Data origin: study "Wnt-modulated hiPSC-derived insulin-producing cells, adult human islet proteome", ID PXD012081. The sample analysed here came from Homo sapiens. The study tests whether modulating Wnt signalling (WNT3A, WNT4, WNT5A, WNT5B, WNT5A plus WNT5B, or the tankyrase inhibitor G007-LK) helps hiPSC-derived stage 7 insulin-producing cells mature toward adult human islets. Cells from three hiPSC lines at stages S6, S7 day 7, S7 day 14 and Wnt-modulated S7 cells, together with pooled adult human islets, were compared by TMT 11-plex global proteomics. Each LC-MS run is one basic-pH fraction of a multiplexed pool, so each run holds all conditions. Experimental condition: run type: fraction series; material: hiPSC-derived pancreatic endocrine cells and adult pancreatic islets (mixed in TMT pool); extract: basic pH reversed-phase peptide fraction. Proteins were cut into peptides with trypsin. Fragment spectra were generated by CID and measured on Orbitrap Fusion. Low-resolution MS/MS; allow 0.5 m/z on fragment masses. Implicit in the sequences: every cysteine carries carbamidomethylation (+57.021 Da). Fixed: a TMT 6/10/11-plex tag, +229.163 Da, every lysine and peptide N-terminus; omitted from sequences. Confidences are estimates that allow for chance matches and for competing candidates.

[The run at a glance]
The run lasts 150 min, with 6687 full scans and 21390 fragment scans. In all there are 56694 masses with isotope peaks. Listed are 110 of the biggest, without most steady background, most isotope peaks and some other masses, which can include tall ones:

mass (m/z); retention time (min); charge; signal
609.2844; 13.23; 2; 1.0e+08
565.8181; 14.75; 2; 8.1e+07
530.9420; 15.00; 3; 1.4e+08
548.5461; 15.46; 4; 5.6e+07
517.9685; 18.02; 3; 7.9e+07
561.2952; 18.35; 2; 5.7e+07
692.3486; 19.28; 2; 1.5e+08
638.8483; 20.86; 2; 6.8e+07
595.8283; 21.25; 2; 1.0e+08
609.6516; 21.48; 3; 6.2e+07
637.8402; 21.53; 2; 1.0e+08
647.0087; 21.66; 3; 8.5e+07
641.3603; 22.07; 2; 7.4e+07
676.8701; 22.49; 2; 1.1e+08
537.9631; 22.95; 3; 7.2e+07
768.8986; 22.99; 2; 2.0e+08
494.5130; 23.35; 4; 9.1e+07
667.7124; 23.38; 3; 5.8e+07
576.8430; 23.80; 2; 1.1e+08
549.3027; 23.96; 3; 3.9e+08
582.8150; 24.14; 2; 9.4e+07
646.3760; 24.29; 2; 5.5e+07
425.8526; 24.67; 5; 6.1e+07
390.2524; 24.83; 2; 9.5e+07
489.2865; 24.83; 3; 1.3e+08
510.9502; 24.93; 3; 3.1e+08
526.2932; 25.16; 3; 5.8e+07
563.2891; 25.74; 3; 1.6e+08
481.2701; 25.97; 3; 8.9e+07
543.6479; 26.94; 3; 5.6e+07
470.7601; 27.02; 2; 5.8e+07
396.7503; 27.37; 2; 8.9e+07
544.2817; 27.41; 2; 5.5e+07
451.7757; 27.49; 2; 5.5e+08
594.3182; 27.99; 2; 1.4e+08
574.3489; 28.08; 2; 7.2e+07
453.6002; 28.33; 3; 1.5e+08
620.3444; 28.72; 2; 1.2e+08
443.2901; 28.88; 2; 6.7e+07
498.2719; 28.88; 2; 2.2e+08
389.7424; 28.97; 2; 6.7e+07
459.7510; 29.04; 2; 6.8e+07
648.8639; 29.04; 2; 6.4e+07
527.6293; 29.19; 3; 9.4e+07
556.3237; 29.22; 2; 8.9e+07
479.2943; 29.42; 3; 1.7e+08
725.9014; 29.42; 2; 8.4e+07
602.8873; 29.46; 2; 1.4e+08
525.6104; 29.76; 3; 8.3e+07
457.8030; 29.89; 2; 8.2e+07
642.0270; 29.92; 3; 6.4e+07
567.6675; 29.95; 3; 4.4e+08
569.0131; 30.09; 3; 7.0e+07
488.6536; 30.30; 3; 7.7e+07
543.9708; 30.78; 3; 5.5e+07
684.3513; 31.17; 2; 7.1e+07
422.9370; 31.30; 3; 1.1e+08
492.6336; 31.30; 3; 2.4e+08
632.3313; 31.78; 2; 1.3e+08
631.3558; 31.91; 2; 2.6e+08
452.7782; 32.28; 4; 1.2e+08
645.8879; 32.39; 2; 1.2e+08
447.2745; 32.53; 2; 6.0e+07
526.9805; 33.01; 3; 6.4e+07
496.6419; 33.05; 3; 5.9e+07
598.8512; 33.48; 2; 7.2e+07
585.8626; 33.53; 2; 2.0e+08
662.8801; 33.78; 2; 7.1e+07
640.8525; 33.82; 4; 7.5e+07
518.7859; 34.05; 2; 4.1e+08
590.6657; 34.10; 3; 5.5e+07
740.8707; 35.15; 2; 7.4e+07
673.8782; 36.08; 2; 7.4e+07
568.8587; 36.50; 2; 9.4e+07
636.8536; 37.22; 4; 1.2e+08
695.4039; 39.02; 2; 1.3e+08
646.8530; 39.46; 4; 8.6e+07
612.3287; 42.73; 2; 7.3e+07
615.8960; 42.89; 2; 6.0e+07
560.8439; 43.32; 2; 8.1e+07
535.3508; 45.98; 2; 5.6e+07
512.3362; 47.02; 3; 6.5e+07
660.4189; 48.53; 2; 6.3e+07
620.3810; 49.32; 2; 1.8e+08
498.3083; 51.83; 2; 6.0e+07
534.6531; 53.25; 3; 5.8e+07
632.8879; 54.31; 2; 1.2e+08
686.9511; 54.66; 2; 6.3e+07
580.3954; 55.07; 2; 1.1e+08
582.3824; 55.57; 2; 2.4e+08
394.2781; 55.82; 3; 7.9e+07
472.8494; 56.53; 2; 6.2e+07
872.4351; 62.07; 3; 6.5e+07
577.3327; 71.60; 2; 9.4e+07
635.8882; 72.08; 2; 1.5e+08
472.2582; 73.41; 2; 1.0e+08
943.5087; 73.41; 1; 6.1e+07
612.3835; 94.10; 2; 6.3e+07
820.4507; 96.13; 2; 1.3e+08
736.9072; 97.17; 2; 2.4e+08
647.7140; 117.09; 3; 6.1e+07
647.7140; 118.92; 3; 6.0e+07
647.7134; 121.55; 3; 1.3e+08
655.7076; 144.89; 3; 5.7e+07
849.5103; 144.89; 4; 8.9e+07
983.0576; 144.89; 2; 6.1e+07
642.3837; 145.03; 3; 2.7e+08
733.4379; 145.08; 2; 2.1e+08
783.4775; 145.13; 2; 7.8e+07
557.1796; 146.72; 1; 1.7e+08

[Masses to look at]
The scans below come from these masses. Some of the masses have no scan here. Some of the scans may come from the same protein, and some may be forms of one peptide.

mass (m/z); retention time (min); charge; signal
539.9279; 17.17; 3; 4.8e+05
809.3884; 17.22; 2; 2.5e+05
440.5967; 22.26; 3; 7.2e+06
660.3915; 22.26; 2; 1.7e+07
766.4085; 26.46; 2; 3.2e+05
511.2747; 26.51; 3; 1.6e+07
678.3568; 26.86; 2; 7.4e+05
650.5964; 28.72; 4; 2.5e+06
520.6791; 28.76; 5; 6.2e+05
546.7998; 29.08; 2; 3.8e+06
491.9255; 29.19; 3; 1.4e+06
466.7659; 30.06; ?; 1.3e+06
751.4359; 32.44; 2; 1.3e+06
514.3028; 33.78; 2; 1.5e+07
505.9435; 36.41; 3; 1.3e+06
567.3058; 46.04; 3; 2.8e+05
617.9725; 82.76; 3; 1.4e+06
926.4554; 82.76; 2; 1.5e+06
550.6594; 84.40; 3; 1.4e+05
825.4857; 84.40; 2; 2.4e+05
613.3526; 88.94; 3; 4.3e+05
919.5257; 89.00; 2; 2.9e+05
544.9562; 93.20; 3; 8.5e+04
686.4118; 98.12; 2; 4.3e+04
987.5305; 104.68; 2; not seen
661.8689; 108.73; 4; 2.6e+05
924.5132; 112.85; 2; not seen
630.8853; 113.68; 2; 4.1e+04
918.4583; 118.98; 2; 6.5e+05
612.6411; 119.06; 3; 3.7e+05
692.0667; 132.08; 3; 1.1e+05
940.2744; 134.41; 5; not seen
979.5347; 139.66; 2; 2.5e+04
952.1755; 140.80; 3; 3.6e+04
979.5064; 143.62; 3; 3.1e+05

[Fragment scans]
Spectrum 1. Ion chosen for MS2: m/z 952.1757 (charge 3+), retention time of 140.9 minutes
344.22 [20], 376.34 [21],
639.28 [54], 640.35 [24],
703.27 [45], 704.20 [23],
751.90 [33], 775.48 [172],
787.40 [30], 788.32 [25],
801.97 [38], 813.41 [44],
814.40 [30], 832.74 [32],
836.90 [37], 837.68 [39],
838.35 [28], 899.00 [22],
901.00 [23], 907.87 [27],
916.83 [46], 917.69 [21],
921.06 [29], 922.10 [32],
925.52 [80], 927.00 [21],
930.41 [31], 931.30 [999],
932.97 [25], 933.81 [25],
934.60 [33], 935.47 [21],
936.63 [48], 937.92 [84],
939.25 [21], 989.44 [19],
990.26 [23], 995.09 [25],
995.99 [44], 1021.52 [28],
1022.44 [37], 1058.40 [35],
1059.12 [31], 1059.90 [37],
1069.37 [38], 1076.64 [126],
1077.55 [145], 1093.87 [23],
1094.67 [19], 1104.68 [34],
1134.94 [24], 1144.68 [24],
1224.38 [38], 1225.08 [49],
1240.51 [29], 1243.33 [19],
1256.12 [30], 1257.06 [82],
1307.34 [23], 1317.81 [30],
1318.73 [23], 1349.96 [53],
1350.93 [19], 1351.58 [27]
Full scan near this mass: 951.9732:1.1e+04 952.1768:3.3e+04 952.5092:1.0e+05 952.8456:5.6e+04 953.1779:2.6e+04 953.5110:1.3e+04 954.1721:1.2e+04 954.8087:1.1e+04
Interpretation: NPM[+15.9949]DYPVEDAFCKPQLVK (good, 90%)
Source protein: Retinoic acid-induced protein 3 (GPRC5A, Q8NFJ5)
Peak assignments: 344.22 b1 | 376.34 y1 | 703.27 b4 | 704.20 b4 13C | 813.41 y5 | 937.92 y12-H2O++ or y12-NH3++ | 995.09 y13++ | 1021.52 b13++ | 1076.64 y14++ | 1256.12 y17++

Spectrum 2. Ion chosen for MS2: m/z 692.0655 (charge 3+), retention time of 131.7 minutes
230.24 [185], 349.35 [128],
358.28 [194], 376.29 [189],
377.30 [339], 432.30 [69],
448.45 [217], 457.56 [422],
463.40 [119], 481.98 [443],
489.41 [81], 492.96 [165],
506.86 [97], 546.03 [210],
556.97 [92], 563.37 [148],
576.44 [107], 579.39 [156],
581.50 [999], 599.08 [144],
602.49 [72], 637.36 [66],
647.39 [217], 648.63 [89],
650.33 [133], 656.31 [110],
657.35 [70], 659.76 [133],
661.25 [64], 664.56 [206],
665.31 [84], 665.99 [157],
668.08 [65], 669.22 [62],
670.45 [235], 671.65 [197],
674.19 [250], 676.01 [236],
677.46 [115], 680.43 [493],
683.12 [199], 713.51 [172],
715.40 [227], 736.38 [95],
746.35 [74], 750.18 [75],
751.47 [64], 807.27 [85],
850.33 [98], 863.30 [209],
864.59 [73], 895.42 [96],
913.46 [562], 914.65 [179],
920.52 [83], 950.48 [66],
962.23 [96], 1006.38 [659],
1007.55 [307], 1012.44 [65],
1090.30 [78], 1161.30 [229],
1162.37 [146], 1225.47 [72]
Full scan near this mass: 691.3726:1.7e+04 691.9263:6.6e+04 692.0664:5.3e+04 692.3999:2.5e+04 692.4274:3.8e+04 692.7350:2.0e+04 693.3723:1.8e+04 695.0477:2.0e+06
Interpretation: EEVYIVQAPTPEIK (firm, 99%)
Source protein: Guanine nucleotide exchange factor DBS (MCF2L, O15068)
Peak assignments: 358.28 y4++ or y1-H2O | 376.29 y1 | 432.30 b5++ | 457.56 y6++ | 481.98 b6++ | 489.41 y2 | 492.96 y7++ | 546.03 b7++ | 556.97 y8++ | 581.50 b8++ | 680.43 b10++ | 715.40 y4 | 750.18 b4 | 863.30 b5 | 895.42 y6-H2O | 913.46 y6 | 914.65 y6 13C | 1090.30 b7

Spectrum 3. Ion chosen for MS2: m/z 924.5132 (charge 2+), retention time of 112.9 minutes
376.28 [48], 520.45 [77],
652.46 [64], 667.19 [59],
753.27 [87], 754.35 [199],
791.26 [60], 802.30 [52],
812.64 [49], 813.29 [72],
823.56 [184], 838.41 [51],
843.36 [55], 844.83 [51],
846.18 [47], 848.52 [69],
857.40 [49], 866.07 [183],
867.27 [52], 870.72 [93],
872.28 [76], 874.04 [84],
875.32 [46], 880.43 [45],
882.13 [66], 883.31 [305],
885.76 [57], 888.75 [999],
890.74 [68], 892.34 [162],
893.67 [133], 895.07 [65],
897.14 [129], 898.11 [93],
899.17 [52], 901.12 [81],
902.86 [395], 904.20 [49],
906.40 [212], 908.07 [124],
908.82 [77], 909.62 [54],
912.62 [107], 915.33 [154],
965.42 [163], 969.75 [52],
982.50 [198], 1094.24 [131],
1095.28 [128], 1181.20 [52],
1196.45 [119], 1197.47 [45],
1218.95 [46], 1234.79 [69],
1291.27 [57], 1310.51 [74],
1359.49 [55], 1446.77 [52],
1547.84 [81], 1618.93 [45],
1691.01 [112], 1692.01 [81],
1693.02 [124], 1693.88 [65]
Interpretation: ATSYTLVESFSGK (firm, 99%)
Source protein: Leukemia inhibitory factor receptor (LIFR, P42702)
Peak assignments: 376.28 y1 | 652.46 b4 | 667.19 y4 | 753.27 b5 | 754.35 y5 | 838.41 a6 | 848.52 b6-H2O | 883.31 y6 | 915.33 prec-H2O++ | 965.42 b7 | 982.50 y7 | 1094.24 b8 | 1196.45 y9 | 1197.47 y9 13C | 1310.51 b10-H2O | 1359.49 y10 | 1446.77 y11 | 1547.84 y12

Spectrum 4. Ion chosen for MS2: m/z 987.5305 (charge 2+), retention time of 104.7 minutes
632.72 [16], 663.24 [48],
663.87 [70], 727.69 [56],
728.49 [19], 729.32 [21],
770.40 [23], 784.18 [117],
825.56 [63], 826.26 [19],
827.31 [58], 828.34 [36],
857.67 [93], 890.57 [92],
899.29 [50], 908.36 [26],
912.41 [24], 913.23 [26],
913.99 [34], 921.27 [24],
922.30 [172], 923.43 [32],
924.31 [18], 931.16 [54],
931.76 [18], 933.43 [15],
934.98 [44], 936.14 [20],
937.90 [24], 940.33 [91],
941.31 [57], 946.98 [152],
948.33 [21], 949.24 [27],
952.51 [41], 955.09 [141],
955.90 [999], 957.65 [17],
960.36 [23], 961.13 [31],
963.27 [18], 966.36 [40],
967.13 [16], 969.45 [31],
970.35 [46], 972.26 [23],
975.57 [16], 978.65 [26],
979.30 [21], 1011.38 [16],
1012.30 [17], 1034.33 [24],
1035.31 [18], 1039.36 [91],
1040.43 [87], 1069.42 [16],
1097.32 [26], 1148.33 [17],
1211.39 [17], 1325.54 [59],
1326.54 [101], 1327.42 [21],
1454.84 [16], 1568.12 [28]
Interpretation: RVNEVIVGNDQLM[+15.9949]EI (firm, 99%)
Source protein: Translation initiation factor eIF2B subunit gamma (EIF2B3, Q9NR50)
Peak assignments: 827.31 b5 | 828.34 b5 13C | 912.41 a6 | 922.30 b6-H2O | 940.33 b6 | 941.31 b6 13C | 1034.33 y9 | 1035.31 y9 13C | 1039.36 b7 | 1325.54 b10

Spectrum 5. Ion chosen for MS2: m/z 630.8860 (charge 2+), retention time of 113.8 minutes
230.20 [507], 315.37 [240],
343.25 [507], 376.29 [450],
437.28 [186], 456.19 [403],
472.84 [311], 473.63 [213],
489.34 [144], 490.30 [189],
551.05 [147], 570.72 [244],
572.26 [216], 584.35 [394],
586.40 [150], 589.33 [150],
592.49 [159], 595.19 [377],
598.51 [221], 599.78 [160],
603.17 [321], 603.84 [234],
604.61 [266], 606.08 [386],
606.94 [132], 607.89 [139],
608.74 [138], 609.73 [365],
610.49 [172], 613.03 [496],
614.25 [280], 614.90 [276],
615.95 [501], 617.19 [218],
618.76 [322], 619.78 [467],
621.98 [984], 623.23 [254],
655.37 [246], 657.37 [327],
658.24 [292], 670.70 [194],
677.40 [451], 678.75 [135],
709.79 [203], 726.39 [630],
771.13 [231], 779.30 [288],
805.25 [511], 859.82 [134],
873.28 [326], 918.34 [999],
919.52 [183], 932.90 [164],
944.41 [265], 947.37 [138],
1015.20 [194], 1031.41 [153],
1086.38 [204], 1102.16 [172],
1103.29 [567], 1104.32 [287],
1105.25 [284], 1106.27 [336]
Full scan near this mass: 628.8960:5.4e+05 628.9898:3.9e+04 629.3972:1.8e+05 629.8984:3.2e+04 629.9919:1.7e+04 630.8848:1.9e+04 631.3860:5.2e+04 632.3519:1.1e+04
Interpretation: LLQAAFAAAR (firm, 99%)
Source protein: Fidgetin-like protein 2 (FIGNL2, A6NMB9)
Peak assignments: 343.25 b1 | 456.19 b2 | 584.35 b3 | 606.08 y6 | 606.94 y6 13C | 621.98 prec-H2O++ | 655.37 b4 | 677.40 y7 | 726.39 b5 | 805.25 y8 | 873.28 b6 | 918.34 y9 | 919.52 y9 13C | 944.41 b7 | 1086.38 b9

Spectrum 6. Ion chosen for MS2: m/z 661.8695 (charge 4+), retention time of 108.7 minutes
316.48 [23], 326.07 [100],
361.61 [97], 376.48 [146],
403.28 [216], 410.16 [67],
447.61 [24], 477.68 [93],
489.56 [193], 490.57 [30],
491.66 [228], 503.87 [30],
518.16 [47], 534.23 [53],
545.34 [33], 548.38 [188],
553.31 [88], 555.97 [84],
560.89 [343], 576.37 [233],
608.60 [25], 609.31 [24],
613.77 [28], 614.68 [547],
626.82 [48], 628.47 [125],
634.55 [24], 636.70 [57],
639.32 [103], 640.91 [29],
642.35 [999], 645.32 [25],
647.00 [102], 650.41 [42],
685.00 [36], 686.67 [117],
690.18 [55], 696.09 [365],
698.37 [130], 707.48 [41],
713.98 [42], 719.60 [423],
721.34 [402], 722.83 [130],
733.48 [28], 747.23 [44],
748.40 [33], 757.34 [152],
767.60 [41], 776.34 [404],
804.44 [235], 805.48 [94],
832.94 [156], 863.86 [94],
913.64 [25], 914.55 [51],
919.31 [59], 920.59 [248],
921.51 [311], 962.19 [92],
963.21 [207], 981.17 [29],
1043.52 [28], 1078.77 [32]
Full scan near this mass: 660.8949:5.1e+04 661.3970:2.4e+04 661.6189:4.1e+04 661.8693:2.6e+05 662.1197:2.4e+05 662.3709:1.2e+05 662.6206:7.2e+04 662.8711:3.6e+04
Interpretation: HGEPAPYLCNKDPFALK (firm, 99%)
Source protein: Protein-tyrosine sulfotransferase 1 (TPST1, O60507)
Peak assignments: 326.07 b4++ | 361.61 b5++ | 376.48 y1 | 489.56 y2 | 490.57 y2 13C | 491.66 b7++ | 553.31 b3 | 560.89 y3 | 576.37 b11+++ | 614.68 b12+++ | 639.32 y7++ | 642.35 y12+++ | 647.00 b13+++ | 650.41 b4 | 685.00 b10++ | 696.09 y8++ or b14+++ | 698.37 y14+++ | 707.48 y4 | 719.60 b15+++ | 721.34 b5 | 757.34 b16+++ | 776.34 y9++ | 804.44 y5 | 805.48 y5 13C | 832.94 y10++ | 863.86 b11++ | 1078.77 b15++

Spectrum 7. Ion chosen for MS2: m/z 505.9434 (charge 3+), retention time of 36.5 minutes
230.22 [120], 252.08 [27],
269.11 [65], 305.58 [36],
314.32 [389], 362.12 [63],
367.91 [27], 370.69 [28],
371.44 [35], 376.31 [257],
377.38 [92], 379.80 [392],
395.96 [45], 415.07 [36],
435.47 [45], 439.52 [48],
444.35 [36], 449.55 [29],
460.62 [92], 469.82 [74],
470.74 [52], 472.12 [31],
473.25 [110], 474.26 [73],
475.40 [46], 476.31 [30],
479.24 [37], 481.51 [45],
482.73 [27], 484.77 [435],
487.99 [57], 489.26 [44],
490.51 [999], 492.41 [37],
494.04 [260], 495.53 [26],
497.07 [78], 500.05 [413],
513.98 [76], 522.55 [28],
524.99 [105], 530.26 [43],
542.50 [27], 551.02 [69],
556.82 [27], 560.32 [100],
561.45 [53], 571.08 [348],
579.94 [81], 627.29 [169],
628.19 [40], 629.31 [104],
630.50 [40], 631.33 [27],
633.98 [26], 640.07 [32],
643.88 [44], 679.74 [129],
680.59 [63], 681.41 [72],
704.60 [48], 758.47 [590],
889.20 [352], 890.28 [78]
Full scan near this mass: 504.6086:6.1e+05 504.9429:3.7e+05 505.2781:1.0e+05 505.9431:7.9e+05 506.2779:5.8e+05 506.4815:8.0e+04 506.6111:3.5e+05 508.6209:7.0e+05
Interpretation: WGGVEMHNK (firm, 99%)
Source protein: Hexokinase-2 (HK2, P52789)
Peak assignments: 314.32 y3++ | 376.31 y1 | 377.38 y1 13C | 379.80 y4++ or b5++ | 444.35 y5++ | 473.25 b2 | 490.51 y2 | 494.04 y6++ | 500.05 prec-H2O+++ | 530.26 b3 | 571.08 b8++ | 627.29 y3 | 628.19 y3 13C | 629.31 b4 | 630.50 b4 13C | 758.47 y4 or b5 | 889.20 b6 | 890.28 b6 13C

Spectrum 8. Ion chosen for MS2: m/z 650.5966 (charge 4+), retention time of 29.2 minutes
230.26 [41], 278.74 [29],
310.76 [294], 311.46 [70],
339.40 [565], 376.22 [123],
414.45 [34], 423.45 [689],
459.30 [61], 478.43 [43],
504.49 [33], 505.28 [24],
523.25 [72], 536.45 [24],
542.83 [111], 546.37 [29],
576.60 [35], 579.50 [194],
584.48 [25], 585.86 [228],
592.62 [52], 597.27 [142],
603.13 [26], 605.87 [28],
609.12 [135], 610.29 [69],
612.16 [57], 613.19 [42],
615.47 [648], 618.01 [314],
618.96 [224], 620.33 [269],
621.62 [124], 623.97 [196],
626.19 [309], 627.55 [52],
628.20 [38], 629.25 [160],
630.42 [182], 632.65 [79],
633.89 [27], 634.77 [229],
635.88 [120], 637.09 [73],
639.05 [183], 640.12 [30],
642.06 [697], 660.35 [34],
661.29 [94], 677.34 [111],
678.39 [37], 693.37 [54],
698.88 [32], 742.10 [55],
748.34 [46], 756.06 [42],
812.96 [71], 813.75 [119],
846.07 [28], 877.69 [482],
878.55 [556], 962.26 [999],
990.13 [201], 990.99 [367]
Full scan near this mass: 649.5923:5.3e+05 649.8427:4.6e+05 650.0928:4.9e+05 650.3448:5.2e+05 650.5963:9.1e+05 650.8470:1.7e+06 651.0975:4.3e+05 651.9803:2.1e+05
Interpretation: KRPDEVPDDDEPAGPM[+15.9949]K (firm, 99%)
Source protein: Neuroplastin (NPTN, Q9Y639)
Peak assignments: 310.76 y3++ | 339.40 y4++ | 376.22 y1 | 423.45 y6++ | 523.25 y2 | 542.83 b5++ or b10+++ | 585.86 b11+++ | 618.01 b12+++ | 620.33 y3 | 642.06 b13+++ | 677.34 y4 | 678.39 y4 13C | 748.34 y5 | 756.06 b9++ | 813.75 b10++ | 877.69 b11++ | 962.26 b13++ | 990.99 b14++

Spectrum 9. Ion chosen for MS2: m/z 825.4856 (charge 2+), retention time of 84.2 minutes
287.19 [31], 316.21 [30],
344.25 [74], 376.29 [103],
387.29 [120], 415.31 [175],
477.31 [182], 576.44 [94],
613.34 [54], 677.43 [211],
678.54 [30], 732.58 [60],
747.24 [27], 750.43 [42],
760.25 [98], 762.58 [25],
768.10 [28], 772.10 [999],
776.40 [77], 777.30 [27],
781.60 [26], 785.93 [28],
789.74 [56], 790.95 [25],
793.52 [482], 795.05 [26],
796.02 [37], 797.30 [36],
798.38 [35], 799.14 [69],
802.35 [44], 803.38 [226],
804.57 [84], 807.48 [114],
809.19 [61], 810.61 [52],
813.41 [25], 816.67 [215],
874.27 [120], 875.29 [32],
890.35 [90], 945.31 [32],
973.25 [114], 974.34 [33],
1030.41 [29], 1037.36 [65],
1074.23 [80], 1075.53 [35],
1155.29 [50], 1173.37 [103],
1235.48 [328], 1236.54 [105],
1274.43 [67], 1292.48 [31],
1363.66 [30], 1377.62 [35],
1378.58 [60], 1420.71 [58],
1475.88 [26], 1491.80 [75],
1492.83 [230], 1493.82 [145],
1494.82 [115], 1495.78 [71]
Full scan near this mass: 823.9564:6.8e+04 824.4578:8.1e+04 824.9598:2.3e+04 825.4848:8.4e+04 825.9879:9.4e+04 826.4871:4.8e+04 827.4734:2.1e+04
Interpretation: GGAPTFNVTVTK (firm, 99%)
Source protein: Profilin-1 (PFN1, P07737)
Peak assignments: 287.19 b1 | 316.21 a2 | 344.25 b2 | 376.29 y1 | 387.29 a3 | 415.31 b3 | 477.31 y2 | 576.44 y3 | 613.34 b5 | 677.43 y4 | 678.54 y4 13C | 760.25 b6 | 776.40 y5 | 777.30 y5 13C | 816.67 prec-H2O++ | 874.27 b7 | 875.29 b7 13C | 890.35 y6 | 945.31 a8 | 973.25 b8 | 974.34 b8 13C | 1037.36 y7 | 1074.23 b9 | 1173.37 b10 | 1235.48 y9 | 1236.54 y9 13C | 1274.43 b11 | 1363.66 y11

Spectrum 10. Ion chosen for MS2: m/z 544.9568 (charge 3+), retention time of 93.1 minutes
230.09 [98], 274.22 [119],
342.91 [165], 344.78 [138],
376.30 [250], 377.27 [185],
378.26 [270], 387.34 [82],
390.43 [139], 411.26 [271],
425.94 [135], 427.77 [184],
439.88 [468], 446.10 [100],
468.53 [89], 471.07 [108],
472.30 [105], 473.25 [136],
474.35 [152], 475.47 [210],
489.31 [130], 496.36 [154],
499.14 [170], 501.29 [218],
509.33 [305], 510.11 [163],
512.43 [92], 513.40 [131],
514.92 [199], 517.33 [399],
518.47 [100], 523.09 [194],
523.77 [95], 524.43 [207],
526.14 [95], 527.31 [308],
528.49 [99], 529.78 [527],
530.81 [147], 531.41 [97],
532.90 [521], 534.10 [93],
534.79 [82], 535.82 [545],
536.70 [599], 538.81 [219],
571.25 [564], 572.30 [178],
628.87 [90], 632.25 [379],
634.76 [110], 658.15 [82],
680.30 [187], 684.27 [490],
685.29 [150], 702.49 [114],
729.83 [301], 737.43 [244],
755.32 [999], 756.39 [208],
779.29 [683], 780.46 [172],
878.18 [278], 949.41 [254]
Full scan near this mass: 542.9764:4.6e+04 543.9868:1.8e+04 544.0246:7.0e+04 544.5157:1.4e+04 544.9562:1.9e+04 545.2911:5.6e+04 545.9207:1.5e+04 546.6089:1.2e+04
Interpretation: ELCFVALCHVR (firm, 99%)
Source protein: AP-4 complex subunit beta-1 (AP4B1, Q9Y6B7)
Peak assignments: 274.22 y2 | 378.26 y6++ | 411.26 y3 | 427.77 y7++ | 439.88 b5++ | 475.47 b6++ | 501.29 y8++ | 571.25 y4 | 572.30 y4 13C | 632.25 b3 | 680.30 b9++ | 684.27 y5 | 685.29 y5 13C | 729.83 b10++ | 755.32 y6 | 756.39 y6 13C | 779.29 b4 | 780.46 b4 13C | 949.41 b6

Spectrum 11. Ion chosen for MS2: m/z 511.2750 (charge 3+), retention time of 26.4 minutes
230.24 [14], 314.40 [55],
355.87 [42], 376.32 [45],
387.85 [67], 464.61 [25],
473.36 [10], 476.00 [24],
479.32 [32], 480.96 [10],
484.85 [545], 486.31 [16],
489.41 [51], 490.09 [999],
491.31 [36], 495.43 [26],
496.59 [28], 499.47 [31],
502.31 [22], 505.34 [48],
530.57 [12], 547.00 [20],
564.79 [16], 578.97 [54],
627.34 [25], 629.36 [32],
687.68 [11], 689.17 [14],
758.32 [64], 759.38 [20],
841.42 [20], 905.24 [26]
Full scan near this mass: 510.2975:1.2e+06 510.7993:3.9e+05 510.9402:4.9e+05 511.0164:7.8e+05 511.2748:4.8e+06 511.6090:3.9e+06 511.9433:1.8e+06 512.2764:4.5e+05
Relative to scan 7, this peptide measures about 15.99 Da heavier. The peaks in common include scan 7's b4, y1, y2 and y3. Moved by the same mass, divided by the ion's charge: that scan's b6 to 905.24, b8++ to 578.97.
Interpretation: WGGVEM[+15.9949]HNK (firm, 99%)
Source protein: Hexokinase-2 (HK2, P52789)
Peak assignments: 376.32 y1 | 387.85 y4++ | 490.09 y2 | 505.34 prec-H2O+++ | 578.97 b8++ | 627.34 y3 | 629.36 b4 | 758.32 b5 | 759.38 b5 13C | 905.24 b6

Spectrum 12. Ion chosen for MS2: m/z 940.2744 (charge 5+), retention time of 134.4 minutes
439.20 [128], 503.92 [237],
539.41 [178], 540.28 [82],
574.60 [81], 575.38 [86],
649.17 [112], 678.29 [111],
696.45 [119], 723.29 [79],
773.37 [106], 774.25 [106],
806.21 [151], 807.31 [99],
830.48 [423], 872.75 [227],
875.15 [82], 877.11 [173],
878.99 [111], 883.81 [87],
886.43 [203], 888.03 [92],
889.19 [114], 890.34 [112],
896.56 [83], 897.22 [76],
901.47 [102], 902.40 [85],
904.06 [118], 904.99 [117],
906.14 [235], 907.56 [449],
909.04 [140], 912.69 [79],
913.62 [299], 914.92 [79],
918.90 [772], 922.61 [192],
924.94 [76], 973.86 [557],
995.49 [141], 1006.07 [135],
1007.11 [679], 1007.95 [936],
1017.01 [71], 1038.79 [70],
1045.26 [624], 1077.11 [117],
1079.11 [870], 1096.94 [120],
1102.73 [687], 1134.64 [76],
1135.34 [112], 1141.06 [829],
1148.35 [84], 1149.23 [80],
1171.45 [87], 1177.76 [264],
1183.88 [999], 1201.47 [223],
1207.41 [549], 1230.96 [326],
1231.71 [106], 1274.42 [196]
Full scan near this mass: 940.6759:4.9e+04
Interpretation: EFGDQAEAAQDATLTTTTFQNEDEKNKEVYM[+15.9949]TPLR isolated at M+2 (fair, 65%) or EFGDQAEAAQDATLTTTTFQNEDEKNKEVYMTP[+15.9949]LR isolated at M+2 (speculative, 5%)
Localization is not certain.
Source protein: Condensin complex subunit 3 (NCAPG, Q9BPX3), if the peptide is right
Peak assignments (best match): 678.29 b4 | 806.21 b5 | 807.31 b5 13C | 872.75 y17+++ | 973.86 y20+++ | 1045.26 y22+++ | 1102.73 y24+++ | 1141.06 y25+++ | 1148.35 b9 | 1207.41 y27+++ | 1230.96 y28+++

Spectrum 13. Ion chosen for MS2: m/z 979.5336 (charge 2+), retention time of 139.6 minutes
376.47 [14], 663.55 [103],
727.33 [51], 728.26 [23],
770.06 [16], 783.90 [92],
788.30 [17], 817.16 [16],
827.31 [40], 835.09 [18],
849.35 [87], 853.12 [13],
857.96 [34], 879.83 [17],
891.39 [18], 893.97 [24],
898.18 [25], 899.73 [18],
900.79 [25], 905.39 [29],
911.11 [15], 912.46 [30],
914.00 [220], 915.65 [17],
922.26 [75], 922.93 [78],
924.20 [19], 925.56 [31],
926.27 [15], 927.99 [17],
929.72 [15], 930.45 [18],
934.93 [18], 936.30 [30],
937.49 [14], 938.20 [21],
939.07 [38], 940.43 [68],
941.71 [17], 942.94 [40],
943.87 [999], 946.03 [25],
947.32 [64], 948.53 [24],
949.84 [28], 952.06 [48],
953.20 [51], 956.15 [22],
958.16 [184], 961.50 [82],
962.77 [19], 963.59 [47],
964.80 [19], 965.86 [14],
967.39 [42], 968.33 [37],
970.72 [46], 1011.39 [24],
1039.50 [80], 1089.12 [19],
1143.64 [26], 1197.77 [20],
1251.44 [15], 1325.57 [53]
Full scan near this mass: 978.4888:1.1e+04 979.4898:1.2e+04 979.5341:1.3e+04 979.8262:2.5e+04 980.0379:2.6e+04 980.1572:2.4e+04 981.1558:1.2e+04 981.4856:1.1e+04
Compared with scan 4, the neutral mass is about 15.99 Da lighter. Shared peaks include that scan's b5, b6, b7 and b10.
Interpretation: RVNEVIVGNDQLMEI (firm, 99%)
Source protein: Translation initiation factor eIF2B subunit gamma (EIF2B3, Q9NR50)
Peak assignments: 663.55 b10++ | 783.90 b12++ | 827.31 b5 | 849.35 b13++ | 912.46 a6 | 914.00 b14++ | 940.43 b6 | 1039.50 b7 | 1325.57 b10

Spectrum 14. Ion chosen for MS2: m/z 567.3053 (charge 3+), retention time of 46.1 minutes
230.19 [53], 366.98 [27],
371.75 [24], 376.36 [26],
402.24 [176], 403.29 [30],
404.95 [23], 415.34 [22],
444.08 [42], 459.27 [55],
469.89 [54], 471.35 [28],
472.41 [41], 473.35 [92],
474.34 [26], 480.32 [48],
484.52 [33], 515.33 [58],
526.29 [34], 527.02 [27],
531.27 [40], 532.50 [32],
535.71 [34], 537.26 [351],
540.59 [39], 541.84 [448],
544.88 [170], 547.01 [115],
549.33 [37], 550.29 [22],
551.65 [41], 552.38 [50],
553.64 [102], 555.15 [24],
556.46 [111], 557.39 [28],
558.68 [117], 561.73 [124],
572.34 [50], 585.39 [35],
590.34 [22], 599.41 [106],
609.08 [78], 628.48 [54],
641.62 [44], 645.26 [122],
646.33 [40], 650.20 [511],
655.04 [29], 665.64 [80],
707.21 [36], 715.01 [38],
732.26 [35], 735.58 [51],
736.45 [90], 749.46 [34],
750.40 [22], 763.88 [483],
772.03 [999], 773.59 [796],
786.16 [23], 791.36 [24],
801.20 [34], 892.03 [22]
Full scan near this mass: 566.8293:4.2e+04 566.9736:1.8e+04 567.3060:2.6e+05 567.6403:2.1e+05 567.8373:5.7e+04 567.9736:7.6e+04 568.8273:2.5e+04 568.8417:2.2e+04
Interpretation: GDGLCCYLKR (firm, 99%)
Source protein: 17S U2 SnRNP complex component HTATSF1 (HTATSF1, O43719)
Peak assignments: 402.24 b2 | 403.29 b2 13C | 459.27 b3 | 561.73 prec-H2O+++ | 572.34 b4 | 645.26 y3 | 646.33 y3 13C | 650.20 y8++ | 732.26 b5 | 763.88 b9++

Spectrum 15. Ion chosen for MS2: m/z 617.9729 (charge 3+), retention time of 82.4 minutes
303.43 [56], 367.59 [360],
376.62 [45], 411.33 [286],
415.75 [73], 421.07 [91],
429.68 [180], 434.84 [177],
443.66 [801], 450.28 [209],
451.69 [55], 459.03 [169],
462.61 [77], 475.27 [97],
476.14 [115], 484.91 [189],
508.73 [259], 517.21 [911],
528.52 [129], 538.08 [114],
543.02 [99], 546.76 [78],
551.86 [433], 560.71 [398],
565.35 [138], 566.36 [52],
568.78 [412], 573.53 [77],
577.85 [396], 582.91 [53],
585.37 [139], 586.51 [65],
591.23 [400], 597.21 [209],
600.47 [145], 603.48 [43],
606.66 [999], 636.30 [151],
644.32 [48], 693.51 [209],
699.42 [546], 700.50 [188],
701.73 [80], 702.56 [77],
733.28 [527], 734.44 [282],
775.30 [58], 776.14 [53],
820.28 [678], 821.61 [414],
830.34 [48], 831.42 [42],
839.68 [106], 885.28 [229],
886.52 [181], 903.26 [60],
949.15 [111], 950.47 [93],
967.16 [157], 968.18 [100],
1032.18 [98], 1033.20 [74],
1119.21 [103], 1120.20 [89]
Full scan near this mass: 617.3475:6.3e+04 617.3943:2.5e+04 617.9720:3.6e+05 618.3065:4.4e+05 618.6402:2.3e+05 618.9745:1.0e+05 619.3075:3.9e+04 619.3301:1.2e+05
Interpretation: GQLGNWM[+15.9949]SPADFQR (firm, 99%)
Source protein: Phosphoenolpyruvate carboxykinase [GTP], mitochondrial (PCK2, Q16822)
Peak assignments: 450.28 y3 | 475.27 y8-H2O++ | 517.21 b7++ | 560.71 b8++ | 565.35 y4 | 566.36 y4 13C | 585.37 b4 | 586.51 b4 13C | 636.30 y5 | 644.32 b10++ | 699.42 b5 | 700.50 b5 13C | 733.28 y6 | 734.44 y6 13C | 775.30 b12++ | 820.28 y7 | 830.34 b13-H2O++ | 839.68 b13++ | 885.28 b6

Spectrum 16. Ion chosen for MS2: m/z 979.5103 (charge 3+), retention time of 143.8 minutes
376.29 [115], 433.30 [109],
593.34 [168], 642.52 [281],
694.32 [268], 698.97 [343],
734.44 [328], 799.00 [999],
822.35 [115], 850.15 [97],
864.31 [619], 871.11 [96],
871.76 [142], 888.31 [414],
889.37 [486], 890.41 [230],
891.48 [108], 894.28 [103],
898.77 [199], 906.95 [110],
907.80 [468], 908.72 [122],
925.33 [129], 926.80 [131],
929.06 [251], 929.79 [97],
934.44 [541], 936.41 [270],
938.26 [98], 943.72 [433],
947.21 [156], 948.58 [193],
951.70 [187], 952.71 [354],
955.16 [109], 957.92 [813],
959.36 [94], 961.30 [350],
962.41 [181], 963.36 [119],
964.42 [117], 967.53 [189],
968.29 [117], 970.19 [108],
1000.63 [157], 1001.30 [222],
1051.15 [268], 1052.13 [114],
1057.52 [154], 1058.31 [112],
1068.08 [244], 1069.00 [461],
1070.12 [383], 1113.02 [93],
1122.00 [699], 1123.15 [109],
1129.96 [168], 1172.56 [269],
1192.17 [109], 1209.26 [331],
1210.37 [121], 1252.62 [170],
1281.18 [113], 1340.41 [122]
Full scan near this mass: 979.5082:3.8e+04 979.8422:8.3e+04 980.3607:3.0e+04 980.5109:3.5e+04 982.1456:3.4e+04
Interpretation: TKGFEVYLAEMSADNQTCGK (firm, 99%)
Source protein: YLP motif-containing protein 1 (YLPM1, P49750)
Peak assignments: 376.29 y1 | 433.30 y2 | 593.34 y3 | 642.52 b7++ | 694.32 y4 | 698.97 b8++ | 734.44 b9++ | 799.00 b10++ | 822.35 y5 | 864.31 b11++ | 907.80 b12++ | 934.44 b13-H2O++ | 936.41 y6 | 943.72 b13++ | 1001.30 b14++ | 1113.02 b16-H2O++ | 1122.00 b16++ | 1172.56 b17++ | 1209.26 y9 | 1210.37 y9 13C | 1252.62 b18++ | 1281.18 b19++ | 1340.41 y10

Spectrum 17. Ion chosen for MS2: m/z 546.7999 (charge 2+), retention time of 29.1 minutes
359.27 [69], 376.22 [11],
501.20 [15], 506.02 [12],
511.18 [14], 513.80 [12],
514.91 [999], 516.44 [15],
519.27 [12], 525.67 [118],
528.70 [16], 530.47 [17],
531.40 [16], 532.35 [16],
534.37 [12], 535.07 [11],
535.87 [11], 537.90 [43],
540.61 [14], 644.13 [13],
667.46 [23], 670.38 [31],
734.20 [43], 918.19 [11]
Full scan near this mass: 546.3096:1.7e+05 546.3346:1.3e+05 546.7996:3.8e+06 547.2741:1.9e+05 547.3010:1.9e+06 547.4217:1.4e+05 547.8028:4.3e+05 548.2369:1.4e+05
Interpretation: M[+15.9949]IEDAIR (tentative, 50%) or DEIM[+15.9949]ALR (tentative, 40%)
Different peptides fit this precursor.
Source protein: RAF proto-oncogene serine/threonine-protein kinase (RAF1, P04049), if the peptide is right
Peak assignments (best match): 359.27 y3 | 537.90 prec-H2O++ | 734.20 b4

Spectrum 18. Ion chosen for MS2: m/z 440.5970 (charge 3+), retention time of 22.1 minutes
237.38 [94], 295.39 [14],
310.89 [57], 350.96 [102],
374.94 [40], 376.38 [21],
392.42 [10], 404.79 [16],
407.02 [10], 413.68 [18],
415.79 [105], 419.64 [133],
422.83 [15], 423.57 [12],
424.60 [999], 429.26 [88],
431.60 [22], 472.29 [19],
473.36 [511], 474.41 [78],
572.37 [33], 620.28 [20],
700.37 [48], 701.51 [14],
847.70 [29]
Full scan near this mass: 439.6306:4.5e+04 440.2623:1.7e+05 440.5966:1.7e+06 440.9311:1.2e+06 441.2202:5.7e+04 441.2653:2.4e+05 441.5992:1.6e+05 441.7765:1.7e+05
Interpretation: ITQQM[+15.9949]PK (firm, 99%)
Source protein: Vigilin (HDLBP, Q00341)
Peak assignments: 237.38 y2++ | 310.89 y3++ | 350.96 b4++ | 374.94 y4++ | 376.38 y1 | 424.60 b5++ | 473.36 y2 | 474.41 y2 13C | 572.37 b3 | 620.28 y3 | 700.37 b4 | 701.51 b4 13C | 847.70 b5

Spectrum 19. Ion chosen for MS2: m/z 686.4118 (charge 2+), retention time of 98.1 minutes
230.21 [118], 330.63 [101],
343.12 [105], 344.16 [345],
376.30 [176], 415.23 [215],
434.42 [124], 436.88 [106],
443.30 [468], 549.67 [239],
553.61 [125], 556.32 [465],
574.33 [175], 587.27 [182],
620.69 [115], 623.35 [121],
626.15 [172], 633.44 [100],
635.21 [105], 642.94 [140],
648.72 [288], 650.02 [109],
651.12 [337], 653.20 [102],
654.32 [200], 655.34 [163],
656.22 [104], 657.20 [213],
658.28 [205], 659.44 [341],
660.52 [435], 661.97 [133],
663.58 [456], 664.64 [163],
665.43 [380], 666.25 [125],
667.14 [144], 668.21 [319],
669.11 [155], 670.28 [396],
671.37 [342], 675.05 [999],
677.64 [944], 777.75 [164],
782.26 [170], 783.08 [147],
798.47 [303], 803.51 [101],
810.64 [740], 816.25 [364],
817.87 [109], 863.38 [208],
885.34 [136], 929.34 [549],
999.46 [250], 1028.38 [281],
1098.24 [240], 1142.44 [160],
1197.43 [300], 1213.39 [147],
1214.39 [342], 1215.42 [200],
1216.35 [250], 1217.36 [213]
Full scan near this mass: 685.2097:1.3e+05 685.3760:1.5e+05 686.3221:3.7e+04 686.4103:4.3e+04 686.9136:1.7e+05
Interpretation: NVLELSNVVR (firm, 99%)
Source protein: Receptor-type tyrosine-protein phosphatase F (PTPRF, P10586)
Peak assignments: 344.16 b1 | 415.23 a2 | 443.30 b2 | 556.32 b3 | 574.33 y5 | 657.20 a4 | 667.14 b4-H2O | 668.21 b4-NH3 | 669.11 b4-NH3 13C | 677.64 prec-H2O++ | 798.47 b5 | 816.25 y7 | 885.34 b6 | 929.34 y8 | 999.46 b7 | 1028.38 y9 | 1197.43 b9

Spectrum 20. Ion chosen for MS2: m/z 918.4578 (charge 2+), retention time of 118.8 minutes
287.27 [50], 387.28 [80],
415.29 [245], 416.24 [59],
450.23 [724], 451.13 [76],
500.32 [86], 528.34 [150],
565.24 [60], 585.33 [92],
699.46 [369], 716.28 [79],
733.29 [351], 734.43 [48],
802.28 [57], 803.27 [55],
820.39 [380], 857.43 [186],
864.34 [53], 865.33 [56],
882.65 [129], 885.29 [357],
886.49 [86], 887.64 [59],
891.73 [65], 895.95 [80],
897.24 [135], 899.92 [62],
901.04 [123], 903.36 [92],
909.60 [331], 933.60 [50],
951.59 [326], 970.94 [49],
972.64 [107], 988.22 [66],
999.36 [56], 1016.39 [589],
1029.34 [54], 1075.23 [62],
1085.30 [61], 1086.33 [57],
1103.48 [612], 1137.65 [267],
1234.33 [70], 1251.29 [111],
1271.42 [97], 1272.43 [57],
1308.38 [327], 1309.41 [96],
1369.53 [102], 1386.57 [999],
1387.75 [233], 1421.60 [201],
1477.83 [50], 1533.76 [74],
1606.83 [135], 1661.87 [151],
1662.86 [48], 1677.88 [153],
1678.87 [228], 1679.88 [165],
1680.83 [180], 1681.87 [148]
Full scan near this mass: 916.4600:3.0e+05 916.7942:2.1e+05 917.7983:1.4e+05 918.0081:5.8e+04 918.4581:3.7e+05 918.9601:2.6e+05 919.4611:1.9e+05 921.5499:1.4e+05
Compared with scan 15, the neutral mass is about 16.00 Da lighter. Recurring here: scan 15's b4, b5, b6, y3, y4, y6 and y7.
Interpretation: GQLGNWMSPADFQR (firm, 99%)
Source protein: Phosphoenolpyruvate carboxykinase [GTP], mitochondrial (PCK2, Q16822)
Peak assignments: 287.27 b1 | 387.28 a2 | 415.29 b2 | 416.24 b2 13C | 450.23 y3 | 451.13 y3 13C | 500.32 a3 | 528.34 b3 | 565.24 y4 | 585.33 b4 | 699.46 b5 | 716.28 y6-NH3 | 733.29 y6 | 734.43 y6 13C | 802.28 y7-H2O | 820.39 y7 | 857.43 a6 | 885.29 b6 | 909.60 prec-H2O++ | 933.60 y8-H2O | 951.59 y8 | 999.36 b7-NH3 | 1016.39 b7 | 1103.48 b8 | 1137.65 y9 | 1251.29 y10 | 1271.42 b10 | 1272.43 b10 13C | 1308.38 y11 | 1309.41 y11 13C | 1369.53 b11-NH3 | 1386.57 b11 | 1387.75 b11 13C | 1421.60 y12 | 1533.76 b12 | 1661.87 b13 | 1662.86 b13 13C

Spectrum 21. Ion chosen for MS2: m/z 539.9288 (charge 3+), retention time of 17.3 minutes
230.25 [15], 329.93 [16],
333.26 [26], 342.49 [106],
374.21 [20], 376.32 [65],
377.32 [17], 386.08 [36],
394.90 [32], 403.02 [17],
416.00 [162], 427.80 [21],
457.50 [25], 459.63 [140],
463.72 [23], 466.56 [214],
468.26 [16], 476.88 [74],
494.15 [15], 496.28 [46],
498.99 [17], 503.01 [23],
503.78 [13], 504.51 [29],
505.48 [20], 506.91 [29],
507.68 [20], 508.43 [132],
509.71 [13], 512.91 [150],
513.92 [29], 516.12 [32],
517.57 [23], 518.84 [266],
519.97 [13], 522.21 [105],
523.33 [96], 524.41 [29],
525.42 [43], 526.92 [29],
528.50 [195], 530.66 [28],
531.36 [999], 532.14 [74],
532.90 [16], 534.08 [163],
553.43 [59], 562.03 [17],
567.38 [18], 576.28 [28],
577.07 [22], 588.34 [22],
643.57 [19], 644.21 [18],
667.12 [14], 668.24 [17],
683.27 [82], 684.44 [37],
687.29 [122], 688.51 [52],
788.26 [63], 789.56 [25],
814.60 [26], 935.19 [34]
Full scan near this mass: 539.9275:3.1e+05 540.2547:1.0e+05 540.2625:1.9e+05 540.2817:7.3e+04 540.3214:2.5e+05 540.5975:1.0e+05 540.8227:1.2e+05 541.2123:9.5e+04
Interpretation: DNEVTM[+15.9949]CM[+15.9949]K (firm, 99%)
Source protein: FYVE, RhoGEF and PH domain-containing protein 4 (FGD4, Q96M96)
Peak assignments: 342.49 y3++ | 376.32 y1 | 377.32 y1 13C | 416.00 y4++ | 466.56 y5++ | 534.08 prec-H2O+++ | 588.34 b3 | 683.27 y3 | 684.44 y3 13C | 687.29 b4 | 788.26 b5

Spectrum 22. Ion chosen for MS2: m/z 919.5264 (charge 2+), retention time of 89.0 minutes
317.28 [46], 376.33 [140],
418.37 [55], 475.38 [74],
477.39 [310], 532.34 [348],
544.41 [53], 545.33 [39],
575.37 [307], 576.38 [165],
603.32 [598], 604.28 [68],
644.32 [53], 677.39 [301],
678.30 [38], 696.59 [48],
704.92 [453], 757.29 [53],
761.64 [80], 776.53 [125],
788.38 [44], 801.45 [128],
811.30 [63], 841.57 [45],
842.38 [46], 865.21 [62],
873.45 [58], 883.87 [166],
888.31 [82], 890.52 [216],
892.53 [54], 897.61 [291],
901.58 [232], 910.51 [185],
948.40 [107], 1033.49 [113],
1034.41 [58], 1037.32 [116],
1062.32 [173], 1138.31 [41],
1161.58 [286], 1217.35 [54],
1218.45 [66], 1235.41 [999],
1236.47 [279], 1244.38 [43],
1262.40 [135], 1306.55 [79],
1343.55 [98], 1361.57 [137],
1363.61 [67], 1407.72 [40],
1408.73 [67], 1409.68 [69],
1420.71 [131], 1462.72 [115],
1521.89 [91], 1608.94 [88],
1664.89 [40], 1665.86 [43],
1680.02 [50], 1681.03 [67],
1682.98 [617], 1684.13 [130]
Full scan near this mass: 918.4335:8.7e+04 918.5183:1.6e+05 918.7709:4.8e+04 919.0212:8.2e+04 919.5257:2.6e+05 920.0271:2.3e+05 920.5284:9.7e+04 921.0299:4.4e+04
Compared with scan 9, this peptide measures about 188.08 Da heavier. Shared peaks include scan 9's y1, y2, y4, y5, y6, y7, y9 and y11. Moved by the same mass: scan 9's b1 to 475.38 (b3 here), b2 to 532.34 (b4 here), b3 to 603.32 (b5 here), b5 to 801.45 (b7 here), b6 to 948.40 (b8 here).
Interpretation: STGGAPTFNVTVTK (firm, 99%)
Source protein: Profilin-1 (PFN1, P07737)
Peak assignments: 317.28 b1 | 376.33 y1 | 418.37 b2 | 475.38 b3 | 477.39 y2 | 532.34 b4 | 575.37 a5 | 603.32 b5 | 604.28 b5 13C | 677.39 y4 | 678.30 y4 13C | 761.64 y13++ | 776.53 y5 | 801.45 b7 | 873.45 y6-NH3 | 890.52 y6 | 910.51 prec-H2O++ | 948.40 b8 | 1037.32 y7 | 1062.32 b9 | 1161.58 b10 | 1235.41 y9 | 1236.47 y9 13C | 1262.40 b11 | 1306.55 y10 | 1343.55 b12-H2O | 1361.57 b12 | 1363.61 y11 | 1420.71 y12 | 1462.72 b13 | 1521.89 y13

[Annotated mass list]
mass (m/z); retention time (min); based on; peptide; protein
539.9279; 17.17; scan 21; DNEVTM[+15.9949]CM[+15.9949]K; FGD4
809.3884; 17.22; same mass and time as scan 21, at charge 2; DNEVTM[+15.9949]CM[+15.9949]K; FGD4
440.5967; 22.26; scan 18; ITQQM[+15.9949]PK; HDLBP
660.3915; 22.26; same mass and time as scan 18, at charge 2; ITQQM[+15.9949]PK; HDLBP
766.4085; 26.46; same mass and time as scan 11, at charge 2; WGGVEM[+15.9949]HNK; HK2
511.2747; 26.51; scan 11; WGGVEM[+15.9949]HNK; HK2
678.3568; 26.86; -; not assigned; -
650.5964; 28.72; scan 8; KRPDEVPDDDEPAGPM[+15.9949]K; NPTN
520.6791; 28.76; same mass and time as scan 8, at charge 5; KRPDEVPDDDEPAGPM[+15.9949]K; NPTN
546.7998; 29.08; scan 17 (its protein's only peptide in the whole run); M[+15.9949]IEDAIR (uncertain); RAF1, if the peptide is right (rests on one peptide)
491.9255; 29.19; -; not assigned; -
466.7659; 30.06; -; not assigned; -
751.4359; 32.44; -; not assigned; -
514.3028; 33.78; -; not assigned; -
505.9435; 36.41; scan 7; WGGVEMHNK; HK2
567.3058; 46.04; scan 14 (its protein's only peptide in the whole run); GDGLCCYLKR; HTATSF1 (rests on one peptide)
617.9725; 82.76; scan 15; GQLGNWM[+15.9949]SPADFQR; PCK2
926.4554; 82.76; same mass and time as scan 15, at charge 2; GQLGNWM[+15.9949]SPADFQR; PCK2
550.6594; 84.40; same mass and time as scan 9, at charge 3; GGAPTFNVTVTK; PFN1
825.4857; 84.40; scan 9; GGAPTFNVTVTK; PFN1
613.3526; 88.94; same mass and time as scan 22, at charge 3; STGGAPTFNVTVTK; PFN1
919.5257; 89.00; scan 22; STGGAPTFNVTVTK; PFN1
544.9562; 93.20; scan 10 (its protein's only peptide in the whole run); ELCFVALCHVR; AP4B1 (rests on one peptide)
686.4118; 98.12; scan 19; NVLELSNVVR; PTPRF
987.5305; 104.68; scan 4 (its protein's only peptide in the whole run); RVNEVIVGNDQLM[+15.9949]EI; EIF2B3 (rests on one peptide)
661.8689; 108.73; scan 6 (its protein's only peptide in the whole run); HGEPAPYLCNKDPFALK; TPST1 (rests on one peptide)
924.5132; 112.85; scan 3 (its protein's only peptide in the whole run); ATSYTLVESFSGK; LIFR (rests on one peptide)
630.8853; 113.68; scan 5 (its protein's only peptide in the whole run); LLQAAFAAAR; FIGNL2 (rests on one peptide)
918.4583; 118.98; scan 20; GQLGNWMSPADFQR; PCK2
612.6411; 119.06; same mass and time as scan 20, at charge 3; GQLGNWMSPADFQR; PCK2
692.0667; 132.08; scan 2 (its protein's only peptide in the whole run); EEVYIVQAPTPEIK; MCF2L (rests on one peptide)
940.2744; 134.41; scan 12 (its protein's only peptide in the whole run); EFGDQAEAAQDATLTTTTFQNEDEKNKEVYM[+15.9949]TPLR isolated at M+2 (uncertain); NCAPG, if the peptide is right (rests on one peptide)
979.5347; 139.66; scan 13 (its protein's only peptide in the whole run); RVNEVIVGNDQLMEI; EIF2B3 (rests on one peptide)
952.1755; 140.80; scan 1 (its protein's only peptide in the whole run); NPM[+15.9949]DYPVEDAFCKPQLVK; GPRC5A (rests on one peptide)
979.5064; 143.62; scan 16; TKGFEVYLAEMSADNQTCGK; YLPM1

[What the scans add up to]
- Scans 9 and 22: 2 peptides of Profilin-1 (PFN1, P07737). These scans cover residues 92-105 of its 140 residues.